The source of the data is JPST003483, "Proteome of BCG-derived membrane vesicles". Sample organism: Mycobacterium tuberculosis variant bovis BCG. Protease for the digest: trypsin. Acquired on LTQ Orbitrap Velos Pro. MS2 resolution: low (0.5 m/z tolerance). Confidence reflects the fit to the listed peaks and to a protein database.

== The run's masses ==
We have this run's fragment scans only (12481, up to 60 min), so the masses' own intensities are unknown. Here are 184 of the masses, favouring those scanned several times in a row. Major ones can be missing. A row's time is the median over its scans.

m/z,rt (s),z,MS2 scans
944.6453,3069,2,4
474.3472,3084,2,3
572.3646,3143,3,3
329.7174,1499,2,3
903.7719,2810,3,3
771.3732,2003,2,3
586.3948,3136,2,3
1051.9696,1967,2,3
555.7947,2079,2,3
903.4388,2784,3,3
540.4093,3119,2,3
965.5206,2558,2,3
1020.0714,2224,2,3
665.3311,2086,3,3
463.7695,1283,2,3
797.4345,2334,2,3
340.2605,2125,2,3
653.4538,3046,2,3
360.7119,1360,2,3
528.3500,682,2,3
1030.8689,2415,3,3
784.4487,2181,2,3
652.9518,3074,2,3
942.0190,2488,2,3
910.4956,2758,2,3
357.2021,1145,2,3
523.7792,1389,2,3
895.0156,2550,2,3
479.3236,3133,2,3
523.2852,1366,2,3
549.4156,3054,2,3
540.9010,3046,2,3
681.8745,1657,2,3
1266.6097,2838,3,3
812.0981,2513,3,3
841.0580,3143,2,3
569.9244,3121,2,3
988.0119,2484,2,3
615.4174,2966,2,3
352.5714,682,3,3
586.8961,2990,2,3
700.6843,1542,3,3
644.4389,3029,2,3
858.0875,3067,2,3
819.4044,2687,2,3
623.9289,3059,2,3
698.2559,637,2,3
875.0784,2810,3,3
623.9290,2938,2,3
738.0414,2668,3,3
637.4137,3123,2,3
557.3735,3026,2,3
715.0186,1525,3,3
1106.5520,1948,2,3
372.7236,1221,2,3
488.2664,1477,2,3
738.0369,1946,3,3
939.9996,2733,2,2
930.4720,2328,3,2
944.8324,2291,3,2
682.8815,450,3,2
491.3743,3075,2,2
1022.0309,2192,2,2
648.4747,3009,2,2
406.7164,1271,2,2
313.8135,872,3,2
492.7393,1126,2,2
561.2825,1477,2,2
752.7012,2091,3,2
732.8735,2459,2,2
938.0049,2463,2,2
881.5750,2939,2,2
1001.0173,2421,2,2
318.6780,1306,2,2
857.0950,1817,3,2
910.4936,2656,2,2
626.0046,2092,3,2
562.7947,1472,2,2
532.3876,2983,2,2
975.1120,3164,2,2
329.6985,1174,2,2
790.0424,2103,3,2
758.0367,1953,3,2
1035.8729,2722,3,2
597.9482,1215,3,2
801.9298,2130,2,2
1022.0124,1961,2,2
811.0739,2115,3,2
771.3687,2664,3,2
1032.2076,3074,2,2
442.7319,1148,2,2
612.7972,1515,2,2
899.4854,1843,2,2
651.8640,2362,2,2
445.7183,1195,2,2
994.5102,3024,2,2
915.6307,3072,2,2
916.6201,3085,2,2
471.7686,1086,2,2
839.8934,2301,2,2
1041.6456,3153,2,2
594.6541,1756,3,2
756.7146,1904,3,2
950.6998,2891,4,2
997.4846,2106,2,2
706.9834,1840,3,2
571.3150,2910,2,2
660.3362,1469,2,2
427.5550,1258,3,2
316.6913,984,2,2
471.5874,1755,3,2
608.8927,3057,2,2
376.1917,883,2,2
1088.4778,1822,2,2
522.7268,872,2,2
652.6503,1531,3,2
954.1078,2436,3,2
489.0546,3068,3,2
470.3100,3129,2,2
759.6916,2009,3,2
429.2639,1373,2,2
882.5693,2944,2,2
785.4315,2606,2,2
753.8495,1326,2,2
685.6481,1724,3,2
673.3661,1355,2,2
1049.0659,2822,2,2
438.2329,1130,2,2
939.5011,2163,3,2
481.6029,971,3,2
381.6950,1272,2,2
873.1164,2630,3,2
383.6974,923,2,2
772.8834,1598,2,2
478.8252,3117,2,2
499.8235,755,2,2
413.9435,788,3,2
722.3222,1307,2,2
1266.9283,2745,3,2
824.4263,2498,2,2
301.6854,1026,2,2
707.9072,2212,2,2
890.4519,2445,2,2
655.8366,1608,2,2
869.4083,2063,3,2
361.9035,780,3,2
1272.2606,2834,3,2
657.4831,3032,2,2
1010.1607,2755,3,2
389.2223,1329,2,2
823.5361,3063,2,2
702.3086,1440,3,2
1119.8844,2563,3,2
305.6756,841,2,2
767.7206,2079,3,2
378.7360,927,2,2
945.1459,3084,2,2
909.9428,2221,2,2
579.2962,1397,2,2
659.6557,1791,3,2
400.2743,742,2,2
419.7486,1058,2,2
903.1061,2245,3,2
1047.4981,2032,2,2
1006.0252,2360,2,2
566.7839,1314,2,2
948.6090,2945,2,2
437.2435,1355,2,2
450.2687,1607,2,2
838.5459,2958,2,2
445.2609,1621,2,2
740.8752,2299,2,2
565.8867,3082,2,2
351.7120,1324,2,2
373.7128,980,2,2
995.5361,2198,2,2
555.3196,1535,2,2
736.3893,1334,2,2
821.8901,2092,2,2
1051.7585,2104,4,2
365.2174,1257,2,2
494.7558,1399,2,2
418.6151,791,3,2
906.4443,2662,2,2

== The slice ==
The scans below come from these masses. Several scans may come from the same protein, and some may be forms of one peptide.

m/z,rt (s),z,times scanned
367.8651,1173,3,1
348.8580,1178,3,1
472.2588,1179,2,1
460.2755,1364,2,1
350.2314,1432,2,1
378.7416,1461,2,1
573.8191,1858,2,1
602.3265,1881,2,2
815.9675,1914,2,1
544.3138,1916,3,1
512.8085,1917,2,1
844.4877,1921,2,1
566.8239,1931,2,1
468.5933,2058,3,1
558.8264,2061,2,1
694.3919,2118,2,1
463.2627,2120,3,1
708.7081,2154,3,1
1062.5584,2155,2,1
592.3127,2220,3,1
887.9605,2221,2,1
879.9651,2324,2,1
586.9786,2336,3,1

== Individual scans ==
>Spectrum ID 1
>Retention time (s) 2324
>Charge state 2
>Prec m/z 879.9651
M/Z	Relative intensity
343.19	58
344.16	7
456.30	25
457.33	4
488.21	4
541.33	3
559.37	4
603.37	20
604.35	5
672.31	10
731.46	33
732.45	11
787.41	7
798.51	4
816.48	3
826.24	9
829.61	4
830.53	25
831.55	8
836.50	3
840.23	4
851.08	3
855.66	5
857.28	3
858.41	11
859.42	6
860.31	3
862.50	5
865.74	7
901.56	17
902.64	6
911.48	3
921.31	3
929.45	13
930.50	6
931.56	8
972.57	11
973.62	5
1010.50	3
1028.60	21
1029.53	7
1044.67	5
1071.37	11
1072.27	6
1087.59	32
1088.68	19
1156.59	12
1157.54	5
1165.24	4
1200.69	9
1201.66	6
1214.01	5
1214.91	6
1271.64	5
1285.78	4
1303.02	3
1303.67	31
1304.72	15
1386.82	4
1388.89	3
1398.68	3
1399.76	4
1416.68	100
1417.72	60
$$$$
Annotation: 343.19 [y(3)], 456.30 [y(4)], 603.37 [y(5)], 731.46 [y(6)], 830.53 [y(7)], 901.56 [y(8)], 972.57 [y(9)], 1087.59 [y(10)], 1200.69 [y(11)], 1271.64 [y(12)], 1386.82 [y(13)], 488.21 [b(5)], 559.37 [b(6)], 672.31 [b(7)], 787.41 [b(8)], 858.41 [b(9)], 929.45 [b(10)], 1028.60 [b(11)], 1156.59 [b(12)], 1303.67 [b(13)], 1416.68 [b(14)], 541.33 [b(6)-H2O], 911.48 [b(10)-H2O], 1010.50 [b(11)-H2O], 1285.78 [b(13)-H2O], 1398.68 [b(14)-H2O], 1399.76 [b(14)-NH3], 457.33 [y(4) isotope], 604.35 [y(5) isotope], 732.45 [y(6) isotope], 831.55 [y(7) isotope], 859.42 [b(9) isotope], 902.64 [y(8) isotope], 930.50 [b(10) isotope], 973.62 [y(9) isotope], 1029.53 [b(11) isotope], 1088.68 [y(10) isotope], 1157.54 [b(12) isotope], 1201.66 [y(11) isotope], 1304.72 [b(13) isotope], 1417.72 [b(14) isotope]
Sequence: VMAADAIDAAVQFIPAR (prob. 99%)
Source protein: Glycerol-3-phosphate dehydrogenase 2 (glpD2, P9WN79)

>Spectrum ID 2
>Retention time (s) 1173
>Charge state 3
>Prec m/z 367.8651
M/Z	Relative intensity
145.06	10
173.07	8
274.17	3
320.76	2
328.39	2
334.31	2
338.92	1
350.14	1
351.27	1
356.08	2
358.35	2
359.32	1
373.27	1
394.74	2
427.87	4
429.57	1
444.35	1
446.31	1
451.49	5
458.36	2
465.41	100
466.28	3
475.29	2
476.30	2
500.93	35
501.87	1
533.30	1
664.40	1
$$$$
Annotation: 274.17 [y(2)], 664.40 [y(6)], 465.41 [y(8)^2], 500.93 [y(9)^2], 173.07 [b(2)], 145.06 [a(2)]
Sequence: TAAH(+57.02)YGAVVR (prob. 90%)
Source protein: Glycerol-3-phosphate dehydrogenase 2 (glpD2, P9WN79)

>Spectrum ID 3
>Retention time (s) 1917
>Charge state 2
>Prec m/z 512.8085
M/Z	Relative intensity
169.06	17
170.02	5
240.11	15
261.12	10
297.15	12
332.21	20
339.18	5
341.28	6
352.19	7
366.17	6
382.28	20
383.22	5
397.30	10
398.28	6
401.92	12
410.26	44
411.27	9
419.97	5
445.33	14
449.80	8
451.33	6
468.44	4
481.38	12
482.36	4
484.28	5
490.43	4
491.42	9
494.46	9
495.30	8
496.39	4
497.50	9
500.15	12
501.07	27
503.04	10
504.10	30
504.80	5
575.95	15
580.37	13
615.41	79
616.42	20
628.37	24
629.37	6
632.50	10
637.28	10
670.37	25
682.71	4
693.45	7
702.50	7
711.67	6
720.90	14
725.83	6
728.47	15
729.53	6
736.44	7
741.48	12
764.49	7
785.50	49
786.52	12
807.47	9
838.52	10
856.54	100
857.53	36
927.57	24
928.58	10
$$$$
Annotation: 261.12 [y(3)], 332.21 [y(4)], 445.33 [y(5)], 615.41 [y(7)], 728.47 [y(8)], 785.50 [y(9)], 856.54 [y(10)], 927.57 [y(11)], 169.06 [b(2)], 240.11 [b(3)], 297.15 [b(4)], 410.26 [b(5)], 580.37 [b(7)], 693.45 [b(8)], 764.49 [b(9)], 382.28 [a(5)], 736.44 [a(9)], 504.10 [p-H2O^2], 411.27 [b(5) isotope], 616.42 [y(7) isotope], 729.53 [y(8) isotope], 786.52 [y(9) isotope], 857.53 [y(10) isotope], 928.58 [y(11) isotope]
Sequence: PAAGLVAIAGGK (prob. 99%)
Source protein: Glycerol-3-phosphate dehydrogenase 2 (glpD2, P9WN79)

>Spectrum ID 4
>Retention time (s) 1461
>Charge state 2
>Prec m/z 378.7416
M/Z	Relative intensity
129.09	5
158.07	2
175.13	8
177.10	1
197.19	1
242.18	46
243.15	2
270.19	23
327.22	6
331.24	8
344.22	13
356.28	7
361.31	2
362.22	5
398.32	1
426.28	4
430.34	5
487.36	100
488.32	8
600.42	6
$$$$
Annotation: 175.13 [y(1)], 331.24 [y(3)], 430.34 [y(4)], 487.36 [y(5)], 600.42 [y(6)], 270.19 [b(2)], 327.22 [b(3)], 426.28 [b(4)], 158.07 [y(1)-NH3], 129.09 [a(1)], 242.18 [a(2)], 488.32 [y(5) isotope]
Sequence: (+57.02)-VIGVGVR (prob. 85%)
Source protein: Glycerol-3-phosphate dehydrogenase 2 (glpD2, P9WN79)

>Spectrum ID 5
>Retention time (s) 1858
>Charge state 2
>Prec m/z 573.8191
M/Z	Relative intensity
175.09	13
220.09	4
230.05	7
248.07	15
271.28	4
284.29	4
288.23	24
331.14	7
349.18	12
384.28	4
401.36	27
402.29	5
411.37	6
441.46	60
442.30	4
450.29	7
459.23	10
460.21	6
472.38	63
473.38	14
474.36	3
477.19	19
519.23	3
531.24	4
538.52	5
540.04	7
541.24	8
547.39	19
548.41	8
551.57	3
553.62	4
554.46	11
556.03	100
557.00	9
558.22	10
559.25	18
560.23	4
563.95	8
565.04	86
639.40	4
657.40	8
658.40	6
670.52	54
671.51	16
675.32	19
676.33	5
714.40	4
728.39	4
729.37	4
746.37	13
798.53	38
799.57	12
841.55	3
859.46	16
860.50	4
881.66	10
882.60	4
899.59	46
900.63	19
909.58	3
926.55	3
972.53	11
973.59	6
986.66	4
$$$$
Annotation: 175.09 [y(1)], 288.23 [y(2)], 401.36 [y(3)], 472.38 [y(4)], 670.52 [y(6)], 798.53 [y(7)], 899.59 [y(8)], 450.29 [y(8)^2], 986.66 [y(9)], 248.07 [b(2)], 349.18 [b(3)], 477.19 [b(4)], 675.32 [b(6)], 746.37 [b(7)], 859.46 [b(8)], 972.53 [b(9)], 271.28 [y(2)-NH3], 384.28 [y(3)-NH3], 554.46 [y(5)-NH3], 881.66 [y(8)-H2O], 441.46 [y(8)-H2O^2], 230.05 [b(2)-H2O], 331.14 [b(3)-H2O], 459.23 [b(4)-H2O], 558.22 [b(5)-H2O], 559.25 [b(5)-NH3], 657.40 [b(6)-H2O], 728.39 [b(7)-H2O], 729.37 [b(7)-NH3], 841.55 [b(8)-H2O], 220.09 [a(2)], 565.04 [p-H2O^2], 402.29 [y(3) isotope], 473.38 [y(4) isotope], 560.23 [b(5)-NH3 isotope], 671.51 [y(6) isotope], 676.33 [b(6) isotope], 799.57 [y(7) isotope], 860.50 [b(8) isotope], 900.63 [y(8) isotope], 973.59 [b(9) isotope]
Sequence: C(+57.02)STQVVALLR (prob. 99%)
Source protein: Glycerol-3-phosphate dehydrogenase 2 (glpD2, P9WN79)

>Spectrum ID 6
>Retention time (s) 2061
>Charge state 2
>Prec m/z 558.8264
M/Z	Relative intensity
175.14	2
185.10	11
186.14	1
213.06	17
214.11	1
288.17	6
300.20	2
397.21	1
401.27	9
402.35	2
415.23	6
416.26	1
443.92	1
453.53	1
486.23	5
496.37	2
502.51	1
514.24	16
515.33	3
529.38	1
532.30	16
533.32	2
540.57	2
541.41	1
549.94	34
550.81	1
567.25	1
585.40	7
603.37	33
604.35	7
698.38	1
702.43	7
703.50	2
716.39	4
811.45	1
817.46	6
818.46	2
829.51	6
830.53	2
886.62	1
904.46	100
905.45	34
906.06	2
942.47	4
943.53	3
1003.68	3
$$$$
Annotation: 175.14 [y(1)], 288.17 [y(2)], 401.27 [y(3)], 532.30 [y(4)], 603.37 [y(5)], 702.43 [y(6)], 817.46 [y(7)], 904.46 [y(8)], 1003.68 [y(9)], 213.06 [b(2)], 300.20 [b(3)], 415.23 [b(4)], 514.24 [b(5)], 716.39 [b(7)], 829.51 [b(8)], 942.47 [b(9)], 185.10 [a(2)], 486.23 [a(5)], 549.94 [p-H2O^2], 402.35 [y(3) isotope], 416.26 [b(4) isotope], 533.32 [y(4) isotope], 604.35 [y(5) isotope], 703.50 [y(6) isotope], 818.46 [y(7) isotope], 830.53 [b(8) isotope], 905.45 [y(8) isotope], 943.53 [b(9) isotope]
Sequence: IVSDVAMILR (prob. 99%)
Source protein: Glycerol-3-phosphate dehydrogenase 2 (glpD2, P9WN79)

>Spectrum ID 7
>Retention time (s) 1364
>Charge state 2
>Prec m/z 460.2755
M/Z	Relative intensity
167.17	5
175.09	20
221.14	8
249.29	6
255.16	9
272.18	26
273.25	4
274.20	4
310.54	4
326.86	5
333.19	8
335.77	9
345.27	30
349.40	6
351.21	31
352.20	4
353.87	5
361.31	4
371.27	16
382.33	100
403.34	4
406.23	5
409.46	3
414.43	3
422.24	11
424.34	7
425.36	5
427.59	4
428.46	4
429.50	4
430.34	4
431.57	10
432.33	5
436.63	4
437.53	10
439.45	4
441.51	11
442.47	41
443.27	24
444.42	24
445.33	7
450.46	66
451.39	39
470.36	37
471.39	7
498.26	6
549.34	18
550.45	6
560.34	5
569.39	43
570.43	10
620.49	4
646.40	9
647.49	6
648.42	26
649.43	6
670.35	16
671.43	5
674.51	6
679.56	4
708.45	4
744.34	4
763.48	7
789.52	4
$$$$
Annotation: none
Sequence: no reliable match

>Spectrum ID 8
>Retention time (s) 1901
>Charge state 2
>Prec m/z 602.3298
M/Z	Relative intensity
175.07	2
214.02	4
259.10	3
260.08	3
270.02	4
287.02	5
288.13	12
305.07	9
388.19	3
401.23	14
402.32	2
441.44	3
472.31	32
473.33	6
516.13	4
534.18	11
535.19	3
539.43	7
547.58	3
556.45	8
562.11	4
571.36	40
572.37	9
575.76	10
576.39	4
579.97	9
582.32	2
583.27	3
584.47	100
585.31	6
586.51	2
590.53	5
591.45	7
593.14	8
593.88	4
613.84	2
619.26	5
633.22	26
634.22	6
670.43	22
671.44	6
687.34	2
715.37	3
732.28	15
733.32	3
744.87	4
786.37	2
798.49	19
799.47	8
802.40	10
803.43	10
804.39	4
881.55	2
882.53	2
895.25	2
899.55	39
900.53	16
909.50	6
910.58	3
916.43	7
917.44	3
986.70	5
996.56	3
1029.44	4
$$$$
Compared with scan 5, the neutral mass is about 57.02 Da heavier. The peaks in common include that scan's y(1), y(2), y(3), y(4), y(6), y(7), y(8) and y(9). Shifted by that mass: that scan's b(2) to 305.07, b(4) to 534.18, b(6) to 732.28, b(8) to 916.43, b(9) to 1029.44.
Annotation: 175.07 [y(1)], 288.13 [y(2)], 401.23 [y(3)], 472.31 [y(4)], 571.36 [y(5)], 670.43 [y(6)], 798.49 [y(7)], 899.55 [y(8)], 986.70 [y(9)], 305.07 [b(2)], 534.18 [b(4)], 633.22 [b(5)], 732.28 [b(6)], 916.43 [b(8)], 1029.44 [b(9)], 881.55 [y(8)-H2O], 287.02 [b(2)-H2O], 388.19 [b(3)-H2O], 516.13 [b(4)-H2O], 715.37 [b(6)-NH3], 786.37 [b(7)-NH3], 593.14 [p-H2O^2], 402.32 [y(3) isotope], 473.33 [y(4) isotope], 535.19 [b(4) isotope], 572.37 [y(5) isotope], 634.22 [b(5) isotope], 671.44 [y(6) isotope], 733.32 [b(6) isotope], 799.47 [y(7) isotope], 900.53 [y(8) isotope], 917.44 [b(8) isotope]
Sequence: (+57.02)-C(+57.02)STQVVALLR (prob. 90%)
Source protein: Glycerol-3-phosphate dehydrogenase 2 (glpD2, P9WN79)

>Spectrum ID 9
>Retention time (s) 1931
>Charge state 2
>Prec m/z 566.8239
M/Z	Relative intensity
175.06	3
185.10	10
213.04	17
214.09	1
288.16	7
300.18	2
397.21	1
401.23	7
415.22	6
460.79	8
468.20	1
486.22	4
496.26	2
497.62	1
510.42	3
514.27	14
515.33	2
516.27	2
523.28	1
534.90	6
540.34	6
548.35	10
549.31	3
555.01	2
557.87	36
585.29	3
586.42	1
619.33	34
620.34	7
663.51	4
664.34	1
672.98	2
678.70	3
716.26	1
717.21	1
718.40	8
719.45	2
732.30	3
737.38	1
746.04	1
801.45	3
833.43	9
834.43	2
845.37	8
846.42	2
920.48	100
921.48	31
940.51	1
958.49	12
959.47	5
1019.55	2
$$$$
Against scan 6, the neutral mass is about 15.99 Da heavier. Recurring here: scan 6's b(2), b(3), b(4), b(5), y(1), y(2) and y(3). Shifted by that mass: scan 6's b(7) to 732.30, b(8) to 845.37, b(9) to 958.49, y(4) to 548.35, y(5) to 619.33.
Annotation: 175.06 [y(1)], 288.16 [y(2)], 401.23 [y(3)], 548.35 [y(4)], 619.33 [y(5)], 718.40 [y(6)], 833.43 [y(7)], 920.48 [y(8)], 460.79 [y(8)^2], 1019.55 [y(9)], 510.42 [y(9)^2], 213.04 [b(2)], 300.18 [b(3)], 415.22 [b(4)], 514.27 [b(5)], 585.29 [b(6)], 732.30 [b(7)], 845.37 [b(8)], 958.49 [b(9)], 397.21 [b(4)-H2O], 496.26 [b(5)-H2O], 940.51 [b(9)-H2O], 185.10 [a(2)], 486.22 [a(5)], 557.87 [p-H2O^2], 515.33 [b(5) isotope], 549.31 [y(4) isotope], 586.42 [b(6) isotope], 620.34 [y(5) isotope], 719.45 [y(6) isotope], 834.43 [y(7) isotope], 846.42 [b(8) isotope], 921.48 [y(8) isotope], 959.47 [b(9) isotope]
Sequence: IVSDVAM(+15.99)ILR (prob. 99%)
Source protein: Glycerol-3-phosphate dehydrogenase 2 (glpD2, P9WN79)

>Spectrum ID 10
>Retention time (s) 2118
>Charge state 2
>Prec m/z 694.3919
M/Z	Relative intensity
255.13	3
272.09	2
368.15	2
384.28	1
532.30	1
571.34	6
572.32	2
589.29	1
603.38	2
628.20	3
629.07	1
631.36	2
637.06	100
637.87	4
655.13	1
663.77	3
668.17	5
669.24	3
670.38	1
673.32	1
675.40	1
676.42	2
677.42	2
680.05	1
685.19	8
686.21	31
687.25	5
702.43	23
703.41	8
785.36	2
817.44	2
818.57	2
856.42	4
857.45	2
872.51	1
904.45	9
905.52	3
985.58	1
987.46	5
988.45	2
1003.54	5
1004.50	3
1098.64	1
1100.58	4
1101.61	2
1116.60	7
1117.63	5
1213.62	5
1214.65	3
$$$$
Against scan 6, the neutral mass is about 271.13 Da heavier. The peaks in common include scan 6's y(4), y(5), y(6), y(7), y(8) and y(9). Moved by the same mass: that scan's b(3) to 571.34 (b(5) here), b(5) to 785.36 (b(7) here), b(7) to 987.46 (b(9) here), b(8) to 1100.58 (b(10) here), b(9) to 1213.62 (b(11) here).
Annotation: 532.30 [y(4)], 603.38 [y(5)], 702.43 [y(6)], 817.44 [y(7)], 904.45 [y(8)], 1003.54 [y(9)], 1116.60 [y(10)], 637.06 [y(11)^2], 272.09 [b(2)], 571.34 [b(5)], 785.36 [b(7)], 856.42 [b(8)], 987.46 [b(9)], 1100.58 [b(10)], 1213.62 [b(11)], 1098.64 [y(10)-H2O], 255.13 [b(2)-NH3], 368.15 [b(3)-NH3], 668.17 [b(6)-H2O], 685.19 [p-H2O^2], 572.32 [b(5) isotope], 703.41 [y(6) isotope], 857.45 [b(8) isotope], 905.52 [y(8) isotope], 988.45 [b(9) isotope], 1004.50 [y(9) isotope], 1101.61 [b(10) isotope], 1117.63 [y(10) isotope], 1214.65 [b(11) isotope]
Sequence: DRIVSDVAMILR (prob. 99%)
Source protein: Glycerol-3-phosphate dehydrogenase 2 (glpD2, P9WN79)

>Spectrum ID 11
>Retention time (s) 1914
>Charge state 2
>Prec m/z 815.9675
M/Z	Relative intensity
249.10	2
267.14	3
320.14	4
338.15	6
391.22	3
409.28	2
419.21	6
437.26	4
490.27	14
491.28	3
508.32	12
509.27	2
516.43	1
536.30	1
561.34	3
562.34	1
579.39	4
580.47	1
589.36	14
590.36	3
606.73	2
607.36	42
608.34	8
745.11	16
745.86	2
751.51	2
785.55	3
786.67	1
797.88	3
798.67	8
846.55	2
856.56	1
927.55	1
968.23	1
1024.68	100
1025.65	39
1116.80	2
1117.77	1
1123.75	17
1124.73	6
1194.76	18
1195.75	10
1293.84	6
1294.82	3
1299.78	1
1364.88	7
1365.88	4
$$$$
Against scan 3, the neutral mass is about 606.32 Da heavier. Shared peaks include scan 3's y(9). Shifted by that mass: scan 3's b(3) to 846.55 (b(9) here), b(8) to 1299.78 (b(14) here).
Annotation: 516.43 [y(6)], 785.55 [y(9)], 1024.68 [y(12)], 1123.75 [y(13)], 1194.76 [y(14)], 1293.84 [y(15)], 1364.88 [y(16)], 267.14 [b(2)], 338.15 [b(3)], 437.26 [b(4)], 508.32 [b(5)], 607.36 [b(6)], 846.55 [b(9)], 1299.78 [b(14)], 249.10 [b(2)-H2O], 320.14 [b(3)-H2O], 419.21 [b(4)-H2O], 490.27 [b(5)-H2O], 589.36 [b(6)-H2O], 579.39 [a(6)], 509.27 [b(5) isotope], 608.34 [b(6) isotope], 786.67 [y(9) isotope], 1025.65 [y(12) isotope], 1124.73 [y(13) isotope], 1195.75 [y(14) isotope], 1294.82 [y(15) isotope], 1365.88 [y(16) isotope]
Sequence: EHAVAVPAAGLVAIAGGK (prob. 99%)
Source protein: Glycerol-3-phosphate dehydrogenase 2 (glpD2, P9WN79)

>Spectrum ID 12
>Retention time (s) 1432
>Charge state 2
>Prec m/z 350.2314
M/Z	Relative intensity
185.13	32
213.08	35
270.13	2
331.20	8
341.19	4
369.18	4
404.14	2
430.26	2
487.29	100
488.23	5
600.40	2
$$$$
Compared with scan 4, this peptide measures about 57.02 Da lighter. Recurring here: that scan's y(3), y(4), y(5) and y(6). Shifted by that mass: scan 4's b(2) to 213.08, b(3) to 270.13, b(4) to 369.18.
Annotation: 331.20 [y(3)], 430.26 [y(4)], 487.29 [y(5)], 600.40 [y(6)], 213.08 [b(2)], 270.13 [b(3)], 369.18 [b(4)], 185.13 [a(2)], 488.23 [y(5) isotope]
Sequence: VIGVGVR (prob. 99%)
Source protein: Glycerol-3-phosphate dehydrogenase 2 (glpD2, P9WN79)

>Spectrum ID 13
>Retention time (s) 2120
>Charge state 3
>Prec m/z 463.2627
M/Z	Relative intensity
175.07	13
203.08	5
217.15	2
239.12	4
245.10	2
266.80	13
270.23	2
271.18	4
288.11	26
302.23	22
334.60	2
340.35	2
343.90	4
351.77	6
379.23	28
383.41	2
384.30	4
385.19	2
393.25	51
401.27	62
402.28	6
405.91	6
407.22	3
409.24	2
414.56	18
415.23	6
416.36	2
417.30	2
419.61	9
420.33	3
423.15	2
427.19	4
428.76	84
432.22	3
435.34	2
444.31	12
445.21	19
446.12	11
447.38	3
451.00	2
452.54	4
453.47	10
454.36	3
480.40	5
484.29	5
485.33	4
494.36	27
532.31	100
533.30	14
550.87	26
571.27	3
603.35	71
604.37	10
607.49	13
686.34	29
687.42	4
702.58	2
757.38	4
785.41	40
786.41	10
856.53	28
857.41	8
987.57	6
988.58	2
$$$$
Same neutral mass as scan 10, at another charge and at about the same time. Shared peaks include that scan's b(5), b(7), b(8), b(9), y(4) and y(5).
Annotation: 175.07 [y(1)], 288.11 [y(2)], 401.27 [y(3)], 532.31 [y(4)], 266.80 [y(4)^2], 603.35 [y(5)], 302.23 [y(5)^2], 351.77 [y(6)^2], 409.24 [y(7)^2], 484.29 [b(4)], 571.27 [b(5)], 686.34 [b(6)], 343.90 [b(6)^2], 785.41 [b(7)], 393.25 [b(7)^2], 856.53 [b(8)], 428.76 [b(8)^2], 987.57 [b(9)], 494.36 [b(9)^2], 550.87 [b(10)^2], 607.49 [b(11)^2], 271.18 [y(2)-NH3], 402.28 [y(3) isotope], 533.30 [y(4) isotope], 604.37 [y(5) isotope], 687.42 [b(6) isotope], 786.41 [b(7) isotope], 857.41 [b(8) isotope], 988.58 [b(9) isotope]
Sequence: DRIVSDVAMILR (prob. 99%)
Source protein: Glycerol-3-phosphate dehydrogenase 2 (glpD2, P9WN79)

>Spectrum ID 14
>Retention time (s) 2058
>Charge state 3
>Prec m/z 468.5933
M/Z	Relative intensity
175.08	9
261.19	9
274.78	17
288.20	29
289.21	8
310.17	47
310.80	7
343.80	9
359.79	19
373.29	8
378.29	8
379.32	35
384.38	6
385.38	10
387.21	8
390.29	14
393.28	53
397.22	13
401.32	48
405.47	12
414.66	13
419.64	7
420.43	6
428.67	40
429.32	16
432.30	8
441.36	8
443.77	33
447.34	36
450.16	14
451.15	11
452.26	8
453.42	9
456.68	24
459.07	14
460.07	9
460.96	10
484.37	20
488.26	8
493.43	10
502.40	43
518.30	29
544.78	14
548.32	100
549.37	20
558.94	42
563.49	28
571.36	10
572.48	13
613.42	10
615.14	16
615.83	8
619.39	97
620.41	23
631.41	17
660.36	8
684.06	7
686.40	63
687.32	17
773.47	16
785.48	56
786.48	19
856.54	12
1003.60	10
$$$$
Compared with scan 10, this peptide measures about 15.99 Da heavier. The peaks in common include scan 10's b(5), b(7) and b(8). Moved by the same mass: that scan's b(9) to 1003.60, y(4) to 548.32, y(5) to 619.39.
Annotation: 175.08 [y(1)], 288.20 [y(2)], 401.32 [y(3)], 548.32 [y(4)], 274.78 [y(4)^2], 619.39 [y(5)], 310.17 [y(5)^2], 359.79 [y(6)^2], 460.96 [y(8)^2], 385.38 [b(3)], 484.37 [b(4)], 571.36 [b(5)], 686.40 [b(6)], 343.80 [b(6)^2], 785.48 [b(7)], 393.28 [b(7)^2], 856.54 [b(8)], 428.67 [b(8)^2], 1003.60 [b(9)], 502.40 [b(9)^2], 558.94 [b(10)^2], 493.43 [b(9)-H2O^2], 549.37 [y(4) isotope], 620.41 [y(5) isotope], 687.32 [b(6) isotope], 786.48 [b(7) isotope]
Sequence: DRIVSDVAM(+15.99)ILR (prob. 99%)
Source protein: Glycerol-3-phosphate dehydrogenase 2 (glpD2, P9WN79)

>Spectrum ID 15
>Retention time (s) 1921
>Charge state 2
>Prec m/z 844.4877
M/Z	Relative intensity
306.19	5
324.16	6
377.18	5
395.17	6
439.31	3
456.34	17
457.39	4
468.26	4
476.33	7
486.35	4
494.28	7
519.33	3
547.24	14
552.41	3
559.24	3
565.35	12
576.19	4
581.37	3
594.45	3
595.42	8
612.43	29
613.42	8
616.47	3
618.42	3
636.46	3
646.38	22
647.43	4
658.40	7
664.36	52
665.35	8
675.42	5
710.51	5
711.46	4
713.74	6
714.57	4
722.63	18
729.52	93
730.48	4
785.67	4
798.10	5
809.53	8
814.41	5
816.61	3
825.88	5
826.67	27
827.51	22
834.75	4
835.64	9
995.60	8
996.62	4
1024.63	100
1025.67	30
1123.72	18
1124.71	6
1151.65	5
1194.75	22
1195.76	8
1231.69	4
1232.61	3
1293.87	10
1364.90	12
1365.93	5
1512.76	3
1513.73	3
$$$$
Annotation: 785.67 [y(9)], 1024.63 [y(12)], 1123.72 [y(13)], 1194.75 [y(14)], 1293.87 [y(15)], 1364.90 [y(16)], 324.16 [b(2)], 395.17 [b(3)], 494.28 [b(4)], 565.35 [b(5)], 664.36 [b(6)], 710.51 [y(8)-H2O], 306.19 [b(2)-H2O], 377.18 [b(3)-H2O], 476.33 [b(4)-H2O], 547.24 [b(5)-H2O], 646.38 [b(6)-H2O], 814.41 [b(8)-H2O], 636.46 [a(6)], 835.64 [p-H2O^2], 665.35 [b(6) isotope], 1025.67 [y(12) isotope], 1124.71 [y(13) isotope], 1195.76 [y(14) isotope], 1365.93 [y(16) isotope]
Sequence: (+57.02)-EHAVAVPAAGLVAIAGGK (prob. 25%); EH(+57.02)AVAVPAAGLVAIAGGK (prob. 10%)
Source protein: Glycerol-3-phosphate dehydrogenase 2 (glpD2, P9WN79), if the peptide is right

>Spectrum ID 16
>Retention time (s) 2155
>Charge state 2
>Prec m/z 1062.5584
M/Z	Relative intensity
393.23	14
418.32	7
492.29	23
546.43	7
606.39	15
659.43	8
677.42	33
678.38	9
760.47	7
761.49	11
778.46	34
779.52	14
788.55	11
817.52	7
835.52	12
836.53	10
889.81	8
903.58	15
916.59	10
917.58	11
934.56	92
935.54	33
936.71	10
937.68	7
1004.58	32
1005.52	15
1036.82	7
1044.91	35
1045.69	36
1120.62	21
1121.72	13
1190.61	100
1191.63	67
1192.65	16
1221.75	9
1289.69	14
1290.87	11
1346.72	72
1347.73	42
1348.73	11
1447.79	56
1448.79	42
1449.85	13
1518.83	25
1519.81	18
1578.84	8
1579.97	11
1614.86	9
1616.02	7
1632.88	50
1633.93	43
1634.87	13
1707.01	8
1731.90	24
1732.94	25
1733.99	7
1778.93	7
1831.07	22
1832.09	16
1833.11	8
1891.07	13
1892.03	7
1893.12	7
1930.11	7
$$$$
Annotation: 418.32 [y(4)], 546.43 [y(5)], 788.55 [y(7)], 903.58 [y(8)], 1004.58 [y(9)], 1190.61 [y(10)], 1289.69 [y(11)], 1346.72 [y(12)], 1447.79 [y(13)], 1518.83 [y(14)], 1632.88 [y(15)], 1731.90 [y(16)], 1831.07 [y(17)], 1930.11 [y(18)], 393.23 [b(4)], 492.29 [b(5)], 606.39 [b(6)], 677.42 [b(7)], 778.46 [b(8)], 835.52 [b(9)], 934.56 [b(10)], 1120.62 [b(11)], 1221.75 [b(12)], 1578.84 [b(15)], 1707.01 [b(16)], 1891.07 [b(18)], 1614.86 [y(15)-H2O], 760.47 [b(8)-H2O], 761.49 [b(8)-NH3], 817.52 [b(9)-H2O], 916.59 [b(10)-H2O], 917.58 [b(10)-NH3], 659.43 [y(6) or b(7)-H2O], 678.38 [b(7) isotope], 779.52 [b(8) isotope], 935.54 [b(10) isotope], 1005.52 [y(9) isotope], 1121.72 [b(11) isotope], 1191.63 [y(10) isotope], 1290.87 [y(11) isotope], 1347.73 [y(12) isotope], 1448.79 [y(13) isotope], 1519.81 [y(14) isotope], 1616.02 [y(15)-H2O isotope], 1633.93 [y(15) isotope], 1732.94 [y(16) isotope], 1832.09 [y(17) isotope], 1892.03 [b(18) isotope]
Sequence: GHVVVNATGVWTDEIQALSK (prob. 99%)
Source protein: Glycerol-3-phosphate dehydrogenase 2 (glpD2, P9WN79)

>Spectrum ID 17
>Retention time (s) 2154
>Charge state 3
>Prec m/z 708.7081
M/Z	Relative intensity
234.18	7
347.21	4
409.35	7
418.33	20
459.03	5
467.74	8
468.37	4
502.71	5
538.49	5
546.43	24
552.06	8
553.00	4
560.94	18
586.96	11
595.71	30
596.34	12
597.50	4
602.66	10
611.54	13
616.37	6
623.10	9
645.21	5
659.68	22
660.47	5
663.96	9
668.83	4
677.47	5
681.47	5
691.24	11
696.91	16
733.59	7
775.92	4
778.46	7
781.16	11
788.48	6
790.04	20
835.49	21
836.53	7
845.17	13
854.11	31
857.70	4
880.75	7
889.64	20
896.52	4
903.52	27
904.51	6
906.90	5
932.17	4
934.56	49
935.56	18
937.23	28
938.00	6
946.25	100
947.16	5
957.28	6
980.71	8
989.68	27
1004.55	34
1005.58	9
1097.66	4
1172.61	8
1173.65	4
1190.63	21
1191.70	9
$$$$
Same neutral mass as scan 16, at another charge and at about the same time. Recurring here: that scan's b(9), b(10), y(4), y(5), y(7), y(8), y(9) and y(10).
Annotation: 234.18 [y(2)], 347.21 [y(3)], 418.33 [y(4)], 546.43 [y(5)], 788.48 [y(7)], 903.52 [y(8)], 1004.55 [y(9)], 1190.63 [y(10)], 595.71 [y(10)^2], 677.47 [b(7)], 778.46 [b(8)], 835.49 [b(9)], 934.56 [b(10)], 467.74 [b(10)^2], 560.94 [b(11)^2], 611.54 [b(12)^2], 668.83 [b(13)^2], 733.59 [b(14)^2], 790.04 [b(15)^2], 854.11 [b(16)^2], 889.64 [b(17)^2], 946.25 [b(18)^2], 989.68 [b(19)^2], 1172.61 [y(10)-H2O], 586.96 [y(10)-H2O^2], 781.16 [b(15)-H2O^2], 845.17 [b(16)-H2O^2], 937.23 [b(18)-H2O^2], 836.53 [b(9) isotope], 904.51 [y(8) isotope], 935.56 [b(10) isotope], 1005.58 [y(9) isotope], 1191.70 [y(10) isotope]
Sequence: GHVVVNATGVWTDEIQALSK (prob. 99%)
Source protein: Glycerol-3-phosphate dehydrogenase 2 (glpD2, P9WN79)

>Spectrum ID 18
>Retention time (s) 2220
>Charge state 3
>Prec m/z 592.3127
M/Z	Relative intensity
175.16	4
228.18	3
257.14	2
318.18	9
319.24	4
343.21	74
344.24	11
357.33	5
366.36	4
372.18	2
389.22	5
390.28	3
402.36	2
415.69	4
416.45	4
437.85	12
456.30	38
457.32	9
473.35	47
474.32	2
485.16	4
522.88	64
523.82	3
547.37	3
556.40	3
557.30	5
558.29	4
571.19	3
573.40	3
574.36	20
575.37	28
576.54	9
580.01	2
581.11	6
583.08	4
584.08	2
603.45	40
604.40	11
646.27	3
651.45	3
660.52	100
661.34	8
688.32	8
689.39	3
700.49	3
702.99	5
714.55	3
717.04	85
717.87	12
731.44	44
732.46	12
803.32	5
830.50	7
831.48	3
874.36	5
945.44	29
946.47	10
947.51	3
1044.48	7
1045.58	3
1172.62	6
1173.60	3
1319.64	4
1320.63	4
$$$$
Compared with scan 1, this peptide measures about 16.00 Da heavier. The peaks in common include scan 1's y(3), y(4), y(5), y(6) and y(7). Shifted by that mass: scan 1's b(6) to 575.37, b(7) to 688.32, b(8) to 803.32, b(9) to 874.36, b(10) to 945.44.
Annotation: 175.16 [y(1)], 343.21 [y(3)], 456.30 [y(4)], 603.45 [y(5)], 731.44 [y(6)], 366.36 [y(6)^2], 830.50 [y(7)], 318.18 [b(3)], 389.22 [b(4)], 575.37 [b(6)], 688.32 [b(7)], 803.32 [b(8)], 402.36 [b(8)^2], 874.36 [b(9)], 437.85 [b(9)^2], 945.44 [b(10)], 473.35 [b(10)^2], 1044.48 [b(11)], 522.88 [b(11)^2], 1172.62 [b(12)], 1319.64 [b(13)], 660.52 [b(13)^2], 717.04 [b(14)^2], 228.18 [y(2)-H2O], 557.30 [b(6)-H2O], 651.45 [b(13)-H2O^2], 457.32 [y(4) isotope], 576.54 [b(6) isotope], 604.40 [y(5) isotope], 689.39 [b(7) isotope], 732.46 [y(6) isotope], 831.48 [y(7) isotope], 946.47 [b(10) isotope], 1045.58 [b(11) isotope], 1173.60 [b(12) isotope]
Sequence: VM(+15.99)AADAIDAAVQFIPAR (prob. 99%)
Source protein: Glycerol-3-phosphate dehydrogenase 2 (glpD2, P9WN79)

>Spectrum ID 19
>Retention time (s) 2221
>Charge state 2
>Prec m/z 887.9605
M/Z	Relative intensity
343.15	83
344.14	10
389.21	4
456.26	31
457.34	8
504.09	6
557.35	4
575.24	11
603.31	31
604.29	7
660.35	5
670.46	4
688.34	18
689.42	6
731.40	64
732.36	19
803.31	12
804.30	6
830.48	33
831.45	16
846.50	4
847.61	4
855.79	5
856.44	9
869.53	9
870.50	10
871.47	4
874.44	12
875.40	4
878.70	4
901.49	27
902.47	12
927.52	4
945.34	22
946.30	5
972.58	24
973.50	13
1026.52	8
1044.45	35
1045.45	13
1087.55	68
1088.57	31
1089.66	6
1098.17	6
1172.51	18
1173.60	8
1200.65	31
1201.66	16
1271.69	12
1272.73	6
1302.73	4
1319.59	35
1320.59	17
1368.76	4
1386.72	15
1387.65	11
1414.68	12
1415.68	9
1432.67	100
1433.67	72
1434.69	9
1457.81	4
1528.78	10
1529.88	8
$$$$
The same neutral mass as scan 18, in a different charge state and at about the same time. Shared peaks include scan 18's b(11), b(12), b(13), y(3), y(4), y(5), y(6) and y(7).
Annotation: 343.15 [y(3)], 456.26 [y(4)], 603.31 [y(5)], 731.40 [y(6)], 830.48 [y(7)], 901.49 [y(8)], 972.58 [y(9)], 1087.55 [y(10)], 1200.65 [y(11)], 1271.69 [y(12)], 1386.72 [y(13)], 1457.81 [y(14)], 1528.78 [y(15)], 389.21 [b(4)], 504.09 [b(5)], 575.24 [b(6)], 688.34 [b(7)], 803.31 [b(8)], 874.44 [b(9)], 945.34 [b(10)], 1044.45 [b(11)], 1172.51 [b(12)], 1319.59 [b(13)], 1432.67 [b(14)], 1368.76 [y(13)-H2O], 557.35 [b(6)-H2O], 856.44 [b(9)-H2O], 927.52 [b(10)-H2O], 1026.52 [b(11)-H2O], 1414.68 [b(14)-H2O], 660.35 [a(7)], 457.34 [y(4) isotope], 604.29 [y(5) isotope], 689.42 [b(7) isotope], 732.36 [y(6) isotope], 804.30 [b(8) isotope], 831.45 [y(7) isotope], 875.40 [b(9) isotope], 902.47 [y(8) isotope], 946.30 [b(10) isotope], 973.50 [y(9) isotope], 1045.45 [b(11) isotope], 1088.57 [y(10) isotope], 1173.60 [b(12) isotope], 1201.66 [y(11) isotope], 1272.73 [y(12) isotope], 1320.59 [b(13) isotope], 1387.65 [y(13) isotope], 1433.67 [b(14) isotope], 1529.88 [y(15) isotope]
Sequence: VM(+15.99)AADAIDAAVQFIPAR (prob. 99%)
Source protein: Glycerol-3-phosphate dehydrogenase 2 (glpD2, P9WN79)

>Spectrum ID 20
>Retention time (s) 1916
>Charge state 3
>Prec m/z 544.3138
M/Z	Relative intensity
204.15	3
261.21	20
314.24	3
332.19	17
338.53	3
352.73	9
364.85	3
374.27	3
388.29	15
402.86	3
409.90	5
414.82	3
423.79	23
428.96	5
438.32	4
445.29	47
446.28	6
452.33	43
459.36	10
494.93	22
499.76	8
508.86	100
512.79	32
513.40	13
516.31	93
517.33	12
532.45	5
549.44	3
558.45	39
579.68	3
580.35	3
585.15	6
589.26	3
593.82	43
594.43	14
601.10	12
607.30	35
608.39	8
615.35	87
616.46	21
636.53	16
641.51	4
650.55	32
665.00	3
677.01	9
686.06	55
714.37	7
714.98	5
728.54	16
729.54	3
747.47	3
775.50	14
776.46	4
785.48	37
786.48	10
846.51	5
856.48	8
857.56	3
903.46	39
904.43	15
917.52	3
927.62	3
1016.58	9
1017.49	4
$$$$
Same neutral mass as scan 11, at another charge and at about the same time. Recurring here: that scan's b(6), b(9), y(6) and y(9).
Annotation: 204.15 [y(2)], 261.21 [y(3)], 332.19 [y(4)], 445.29 [y(5)], 516.31 [y(6)], 615.35 [y(7)], 728.54 [y(8)], 364.85 [y(8)^2], 785.48 [y(9)], 856.48 [y(10)], 428.96 [y(10)^2], 927.62 [y(11)], 512.79 [y(12)^2], 607.30 [b(6)], 352.73 [b(7)^2], 775.50 [b(8)], 388.29 [b(8)^2], 846.51 [b(9)], 423.79 [b(9)^2], 903.46 [b(10)], 452.33 [b(10)^2], 1016.58 [b(11)], 508.86 [b(11)^2], 558.45 [b(12)^2], 593.82 [b(13)^2], 650.55 [b(14)^2], 686.06 [b(15)^2], 714.37 [b(16)^2], 314.24 [y(4)-H2O], 499.76 [b(11)-H2O^2], 677.01 [b(15)-H2O^2], 446.28 [y(5) isotope], 517.33 [y(6) isotope], 608.39 [b(6) isotope], 616.46 [y(7) isotope], 729.54 [y(8) isotope], 776.46 [b(8) isotope], 786.48 [y(9) isotope], 857.56 [y(10) isotope], 904.43 [b(10) isotope], 1017.49 [b(11) isotope]
Sequence: EHAVAVPAAGLVAIAGGK (prob. 98%)
Source protein: Glycerol-3-phosphate dehydrogenase 2 (glpD2, P9WN79)

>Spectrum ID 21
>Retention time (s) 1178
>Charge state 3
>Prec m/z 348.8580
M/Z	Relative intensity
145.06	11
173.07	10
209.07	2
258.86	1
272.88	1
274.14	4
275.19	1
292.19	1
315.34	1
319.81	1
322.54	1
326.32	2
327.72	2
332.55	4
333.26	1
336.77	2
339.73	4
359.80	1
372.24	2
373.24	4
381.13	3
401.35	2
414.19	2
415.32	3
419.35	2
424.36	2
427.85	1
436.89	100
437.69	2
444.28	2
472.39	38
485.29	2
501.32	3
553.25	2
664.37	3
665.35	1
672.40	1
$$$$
Against scan 2, this peptide measures about 57.02 Da lighter. The peaks in common include scan 2's b(2), y(2) and y(6). Shifted by that mass, divided by the ion's charge: that scan's y(8)^2 to 436.89, y(9)^2 to 472.39.
Annotation: 274.14 [y(2)], 373.24 [y(3)], 501.32 [y(5)], 664.37 [y(6)], 332.55 [y(6)^2], 401.35 [y(7)^2], 436.89 [y(8)^2], 472.39 [y(9)^2], 173.07 [b(2)], 381.13 [b(4)], 145.06 [a(2)], 665.35 [y(6) isotope]
Sequence: TAAHYGAVVR (prob. 99%)
Source protein: Glycerol-3-phosphate dehydrogenase 2 (glpD2, P9WN79)

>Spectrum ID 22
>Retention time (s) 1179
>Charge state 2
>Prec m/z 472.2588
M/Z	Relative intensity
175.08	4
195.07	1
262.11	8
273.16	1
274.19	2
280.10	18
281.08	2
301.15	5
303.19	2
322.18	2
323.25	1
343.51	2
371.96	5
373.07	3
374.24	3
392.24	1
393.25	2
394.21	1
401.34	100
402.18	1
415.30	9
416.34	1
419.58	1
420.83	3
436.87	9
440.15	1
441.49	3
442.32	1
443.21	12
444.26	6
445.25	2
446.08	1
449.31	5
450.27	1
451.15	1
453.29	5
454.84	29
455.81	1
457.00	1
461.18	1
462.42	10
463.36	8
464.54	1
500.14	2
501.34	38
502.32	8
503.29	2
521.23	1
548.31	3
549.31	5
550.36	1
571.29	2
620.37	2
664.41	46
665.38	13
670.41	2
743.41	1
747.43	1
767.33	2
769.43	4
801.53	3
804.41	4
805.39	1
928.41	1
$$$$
Against scan 21, the neutral mass is about 101.05 Da lighter. Recurring here: scan 21's y(5), y(6), y(7)^2 and y(8)^2. Moved by the same mass: that scan's b(4) to 280.10 (b(3) here).
Annotation: 175.08 [y(1)], 501.34 [y(5)], 664.41 [y(6)], 801.53 [y(7)], 401.34 [y(7)^2], 436.87 [y(8)^2], 280.10 [b(3)], 443.21 [b(4)], 500.14 [b(5)], 571.29 [b(6)], 670.41 [b(7)], 769.43 [b(8)], 262.11 [b(3)-H2O], 415.30 [a(4)], 502.32 [y(5) isotope], 665.38 [y(6) isotope]
Sequence: AAHYGAVVR (prob. 99%)
Source protein: Glycerol-3-phosphate dehydrogenase 2 (glpD2, P9WN79)

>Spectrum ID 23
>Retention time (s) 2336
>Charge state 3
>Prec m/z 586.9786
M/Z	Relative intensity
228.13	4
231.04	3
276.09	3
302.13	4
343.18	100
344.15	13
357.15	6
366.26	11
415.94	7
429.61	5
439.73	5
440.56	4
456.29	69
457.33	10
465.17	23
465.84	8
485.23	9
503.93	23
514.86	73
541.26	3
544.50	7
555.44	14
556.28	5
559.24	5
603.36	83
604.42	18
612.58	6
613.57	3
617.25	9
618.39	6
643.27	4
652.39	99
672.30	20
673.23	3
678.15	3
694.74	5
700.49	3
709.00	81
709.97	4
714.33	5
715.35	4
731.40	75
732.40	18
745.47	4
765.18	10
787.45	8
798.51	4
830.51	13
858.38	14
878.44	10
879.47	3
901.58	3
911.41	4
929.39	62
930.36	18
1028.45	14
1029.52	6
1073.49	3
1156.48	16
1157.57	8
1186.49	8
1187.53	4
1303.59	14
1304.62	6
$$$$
Same neutral mass as scan 1, in a different charge state and at about the same time. The peaks in common include scan 1's b(12), b(13), y(3), y(4), y(5), y(6), y(7) and y(8).
Annotation: 343.18 [y(3)], 456.29 [y(4)], 603.36 [y(5)], 731.40 [y(6)], 366.26 [y(6)^2], 830.51 [y(7)], 901.58 [y(8)], 544.50 [y(10)^2], 765.18 [y(15)^2], 231.04 [b(2)], 302.13 [b(3)], 559.24 [b(6)], 672.30 [b(7)], 787.45 [b(8)], 858.38 [b(9)], 429.61 [b(9)^2], 929.39 [b(10)], 465.17 [b(10)^2], 1028.45 [b(11)], 514.86 [b(11)^2], 1156.48 [b(12)], 1303.59 [b(13)], 652.39 [b(13)^2], 709.00 [b(14)^2], 228.13 [y(2)-H2O], 714.33 [y(6)-NH3], 541.26 [b(6)-H2O], 911.41 [b(10)-H2O], 643.27 [b(13)-H2O^2], 457.33 [y(4) isotope], 604.42 [y(5) isotope], 673.23 [b(7) isotope], 732.40 [y(6) isotope], 930.36 [b(10) isotope], 1029.52 [b(11) isotope], 1157.57 [b(12) isotope], 1304.62 [b(13) isotope]
Sequence: VMAADAIDAAVQFIPAR (prob. 99%)
Source protein: Glycerol-3-phosphate dehydrogenase 2 (glpD2, P9WN79)

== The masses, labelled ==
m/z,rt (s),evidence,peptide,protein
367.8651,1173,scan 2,TAAH(+57.02)YGAVVR,glpD2
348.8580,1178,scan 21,TAAHYGAVVR,glpD2
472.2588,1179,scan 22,AAHYGAVVR,glpD2
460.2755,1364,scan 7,not assigned,-
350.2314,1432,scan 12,VIGVGVR,glpD2
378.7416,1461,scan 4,(+57.02)-VIGVGVR,glpD2
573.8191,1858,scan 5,C(+57.02)STQVVALLR,glpD2
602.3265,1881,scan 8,(+57.02)-C(+57.02)STQVVALLR,glpD2
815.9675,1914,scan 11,EHAVAVPAAGLVAIAGGK,glpD2
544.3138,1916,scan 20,EHAVAVPAAGLVAIAGGK,glpD2
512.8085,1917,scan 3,PAAGLVAIAGGK,glpD2
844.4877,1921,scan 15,(+57.02)-EHAVAVPAAGLVAIAGGK (only a guess),"glpD2, if the peptide is right"
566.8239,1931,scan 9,IVSDVAM(+15.99)ILR,glpD2
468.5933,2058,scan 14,DRIVSDVAM(+15.99)ILR,glpD2
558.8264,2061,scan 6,IVSDVAMILR,glpD2
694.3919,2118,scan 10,DRIVSDVAMILR,glpD2
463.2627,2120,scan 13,DRIVSDVAMILR,glpD2
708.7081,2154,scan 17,GHVVVNATGVWTDEIQALSK,glpD2
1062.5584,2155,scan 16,GHVVVNATGVWTDEIQALSK,glpD2
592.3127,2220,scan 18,VM(+15.99)AADAIDAAVQFIPAR,glpD2
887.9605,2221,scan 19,VM(+15.99)AADAIDAAVQFIPAR,glpD2
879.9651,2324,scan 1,VMAADAIDAAVQFIPAR,glpD2
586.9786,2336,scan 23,VMAADAIDAAVQFIPAR,glpD2

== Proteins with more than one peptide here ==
- Scans 1, 2, 3, 4, 5, 6, 8, 9, 10, 11, 12, 13, 14, 16, 17, 18, 19, 20, 21, 22 and 23: 10 peptides of Glycerol-3-phosphate dehydrogenase 2 (glpD2, P9WN79). These scans cover residues 196-215, 220-226, 238-257, 277-288, 370-387 and 393-409 of its 585 residues. Scan 15 may belong here too.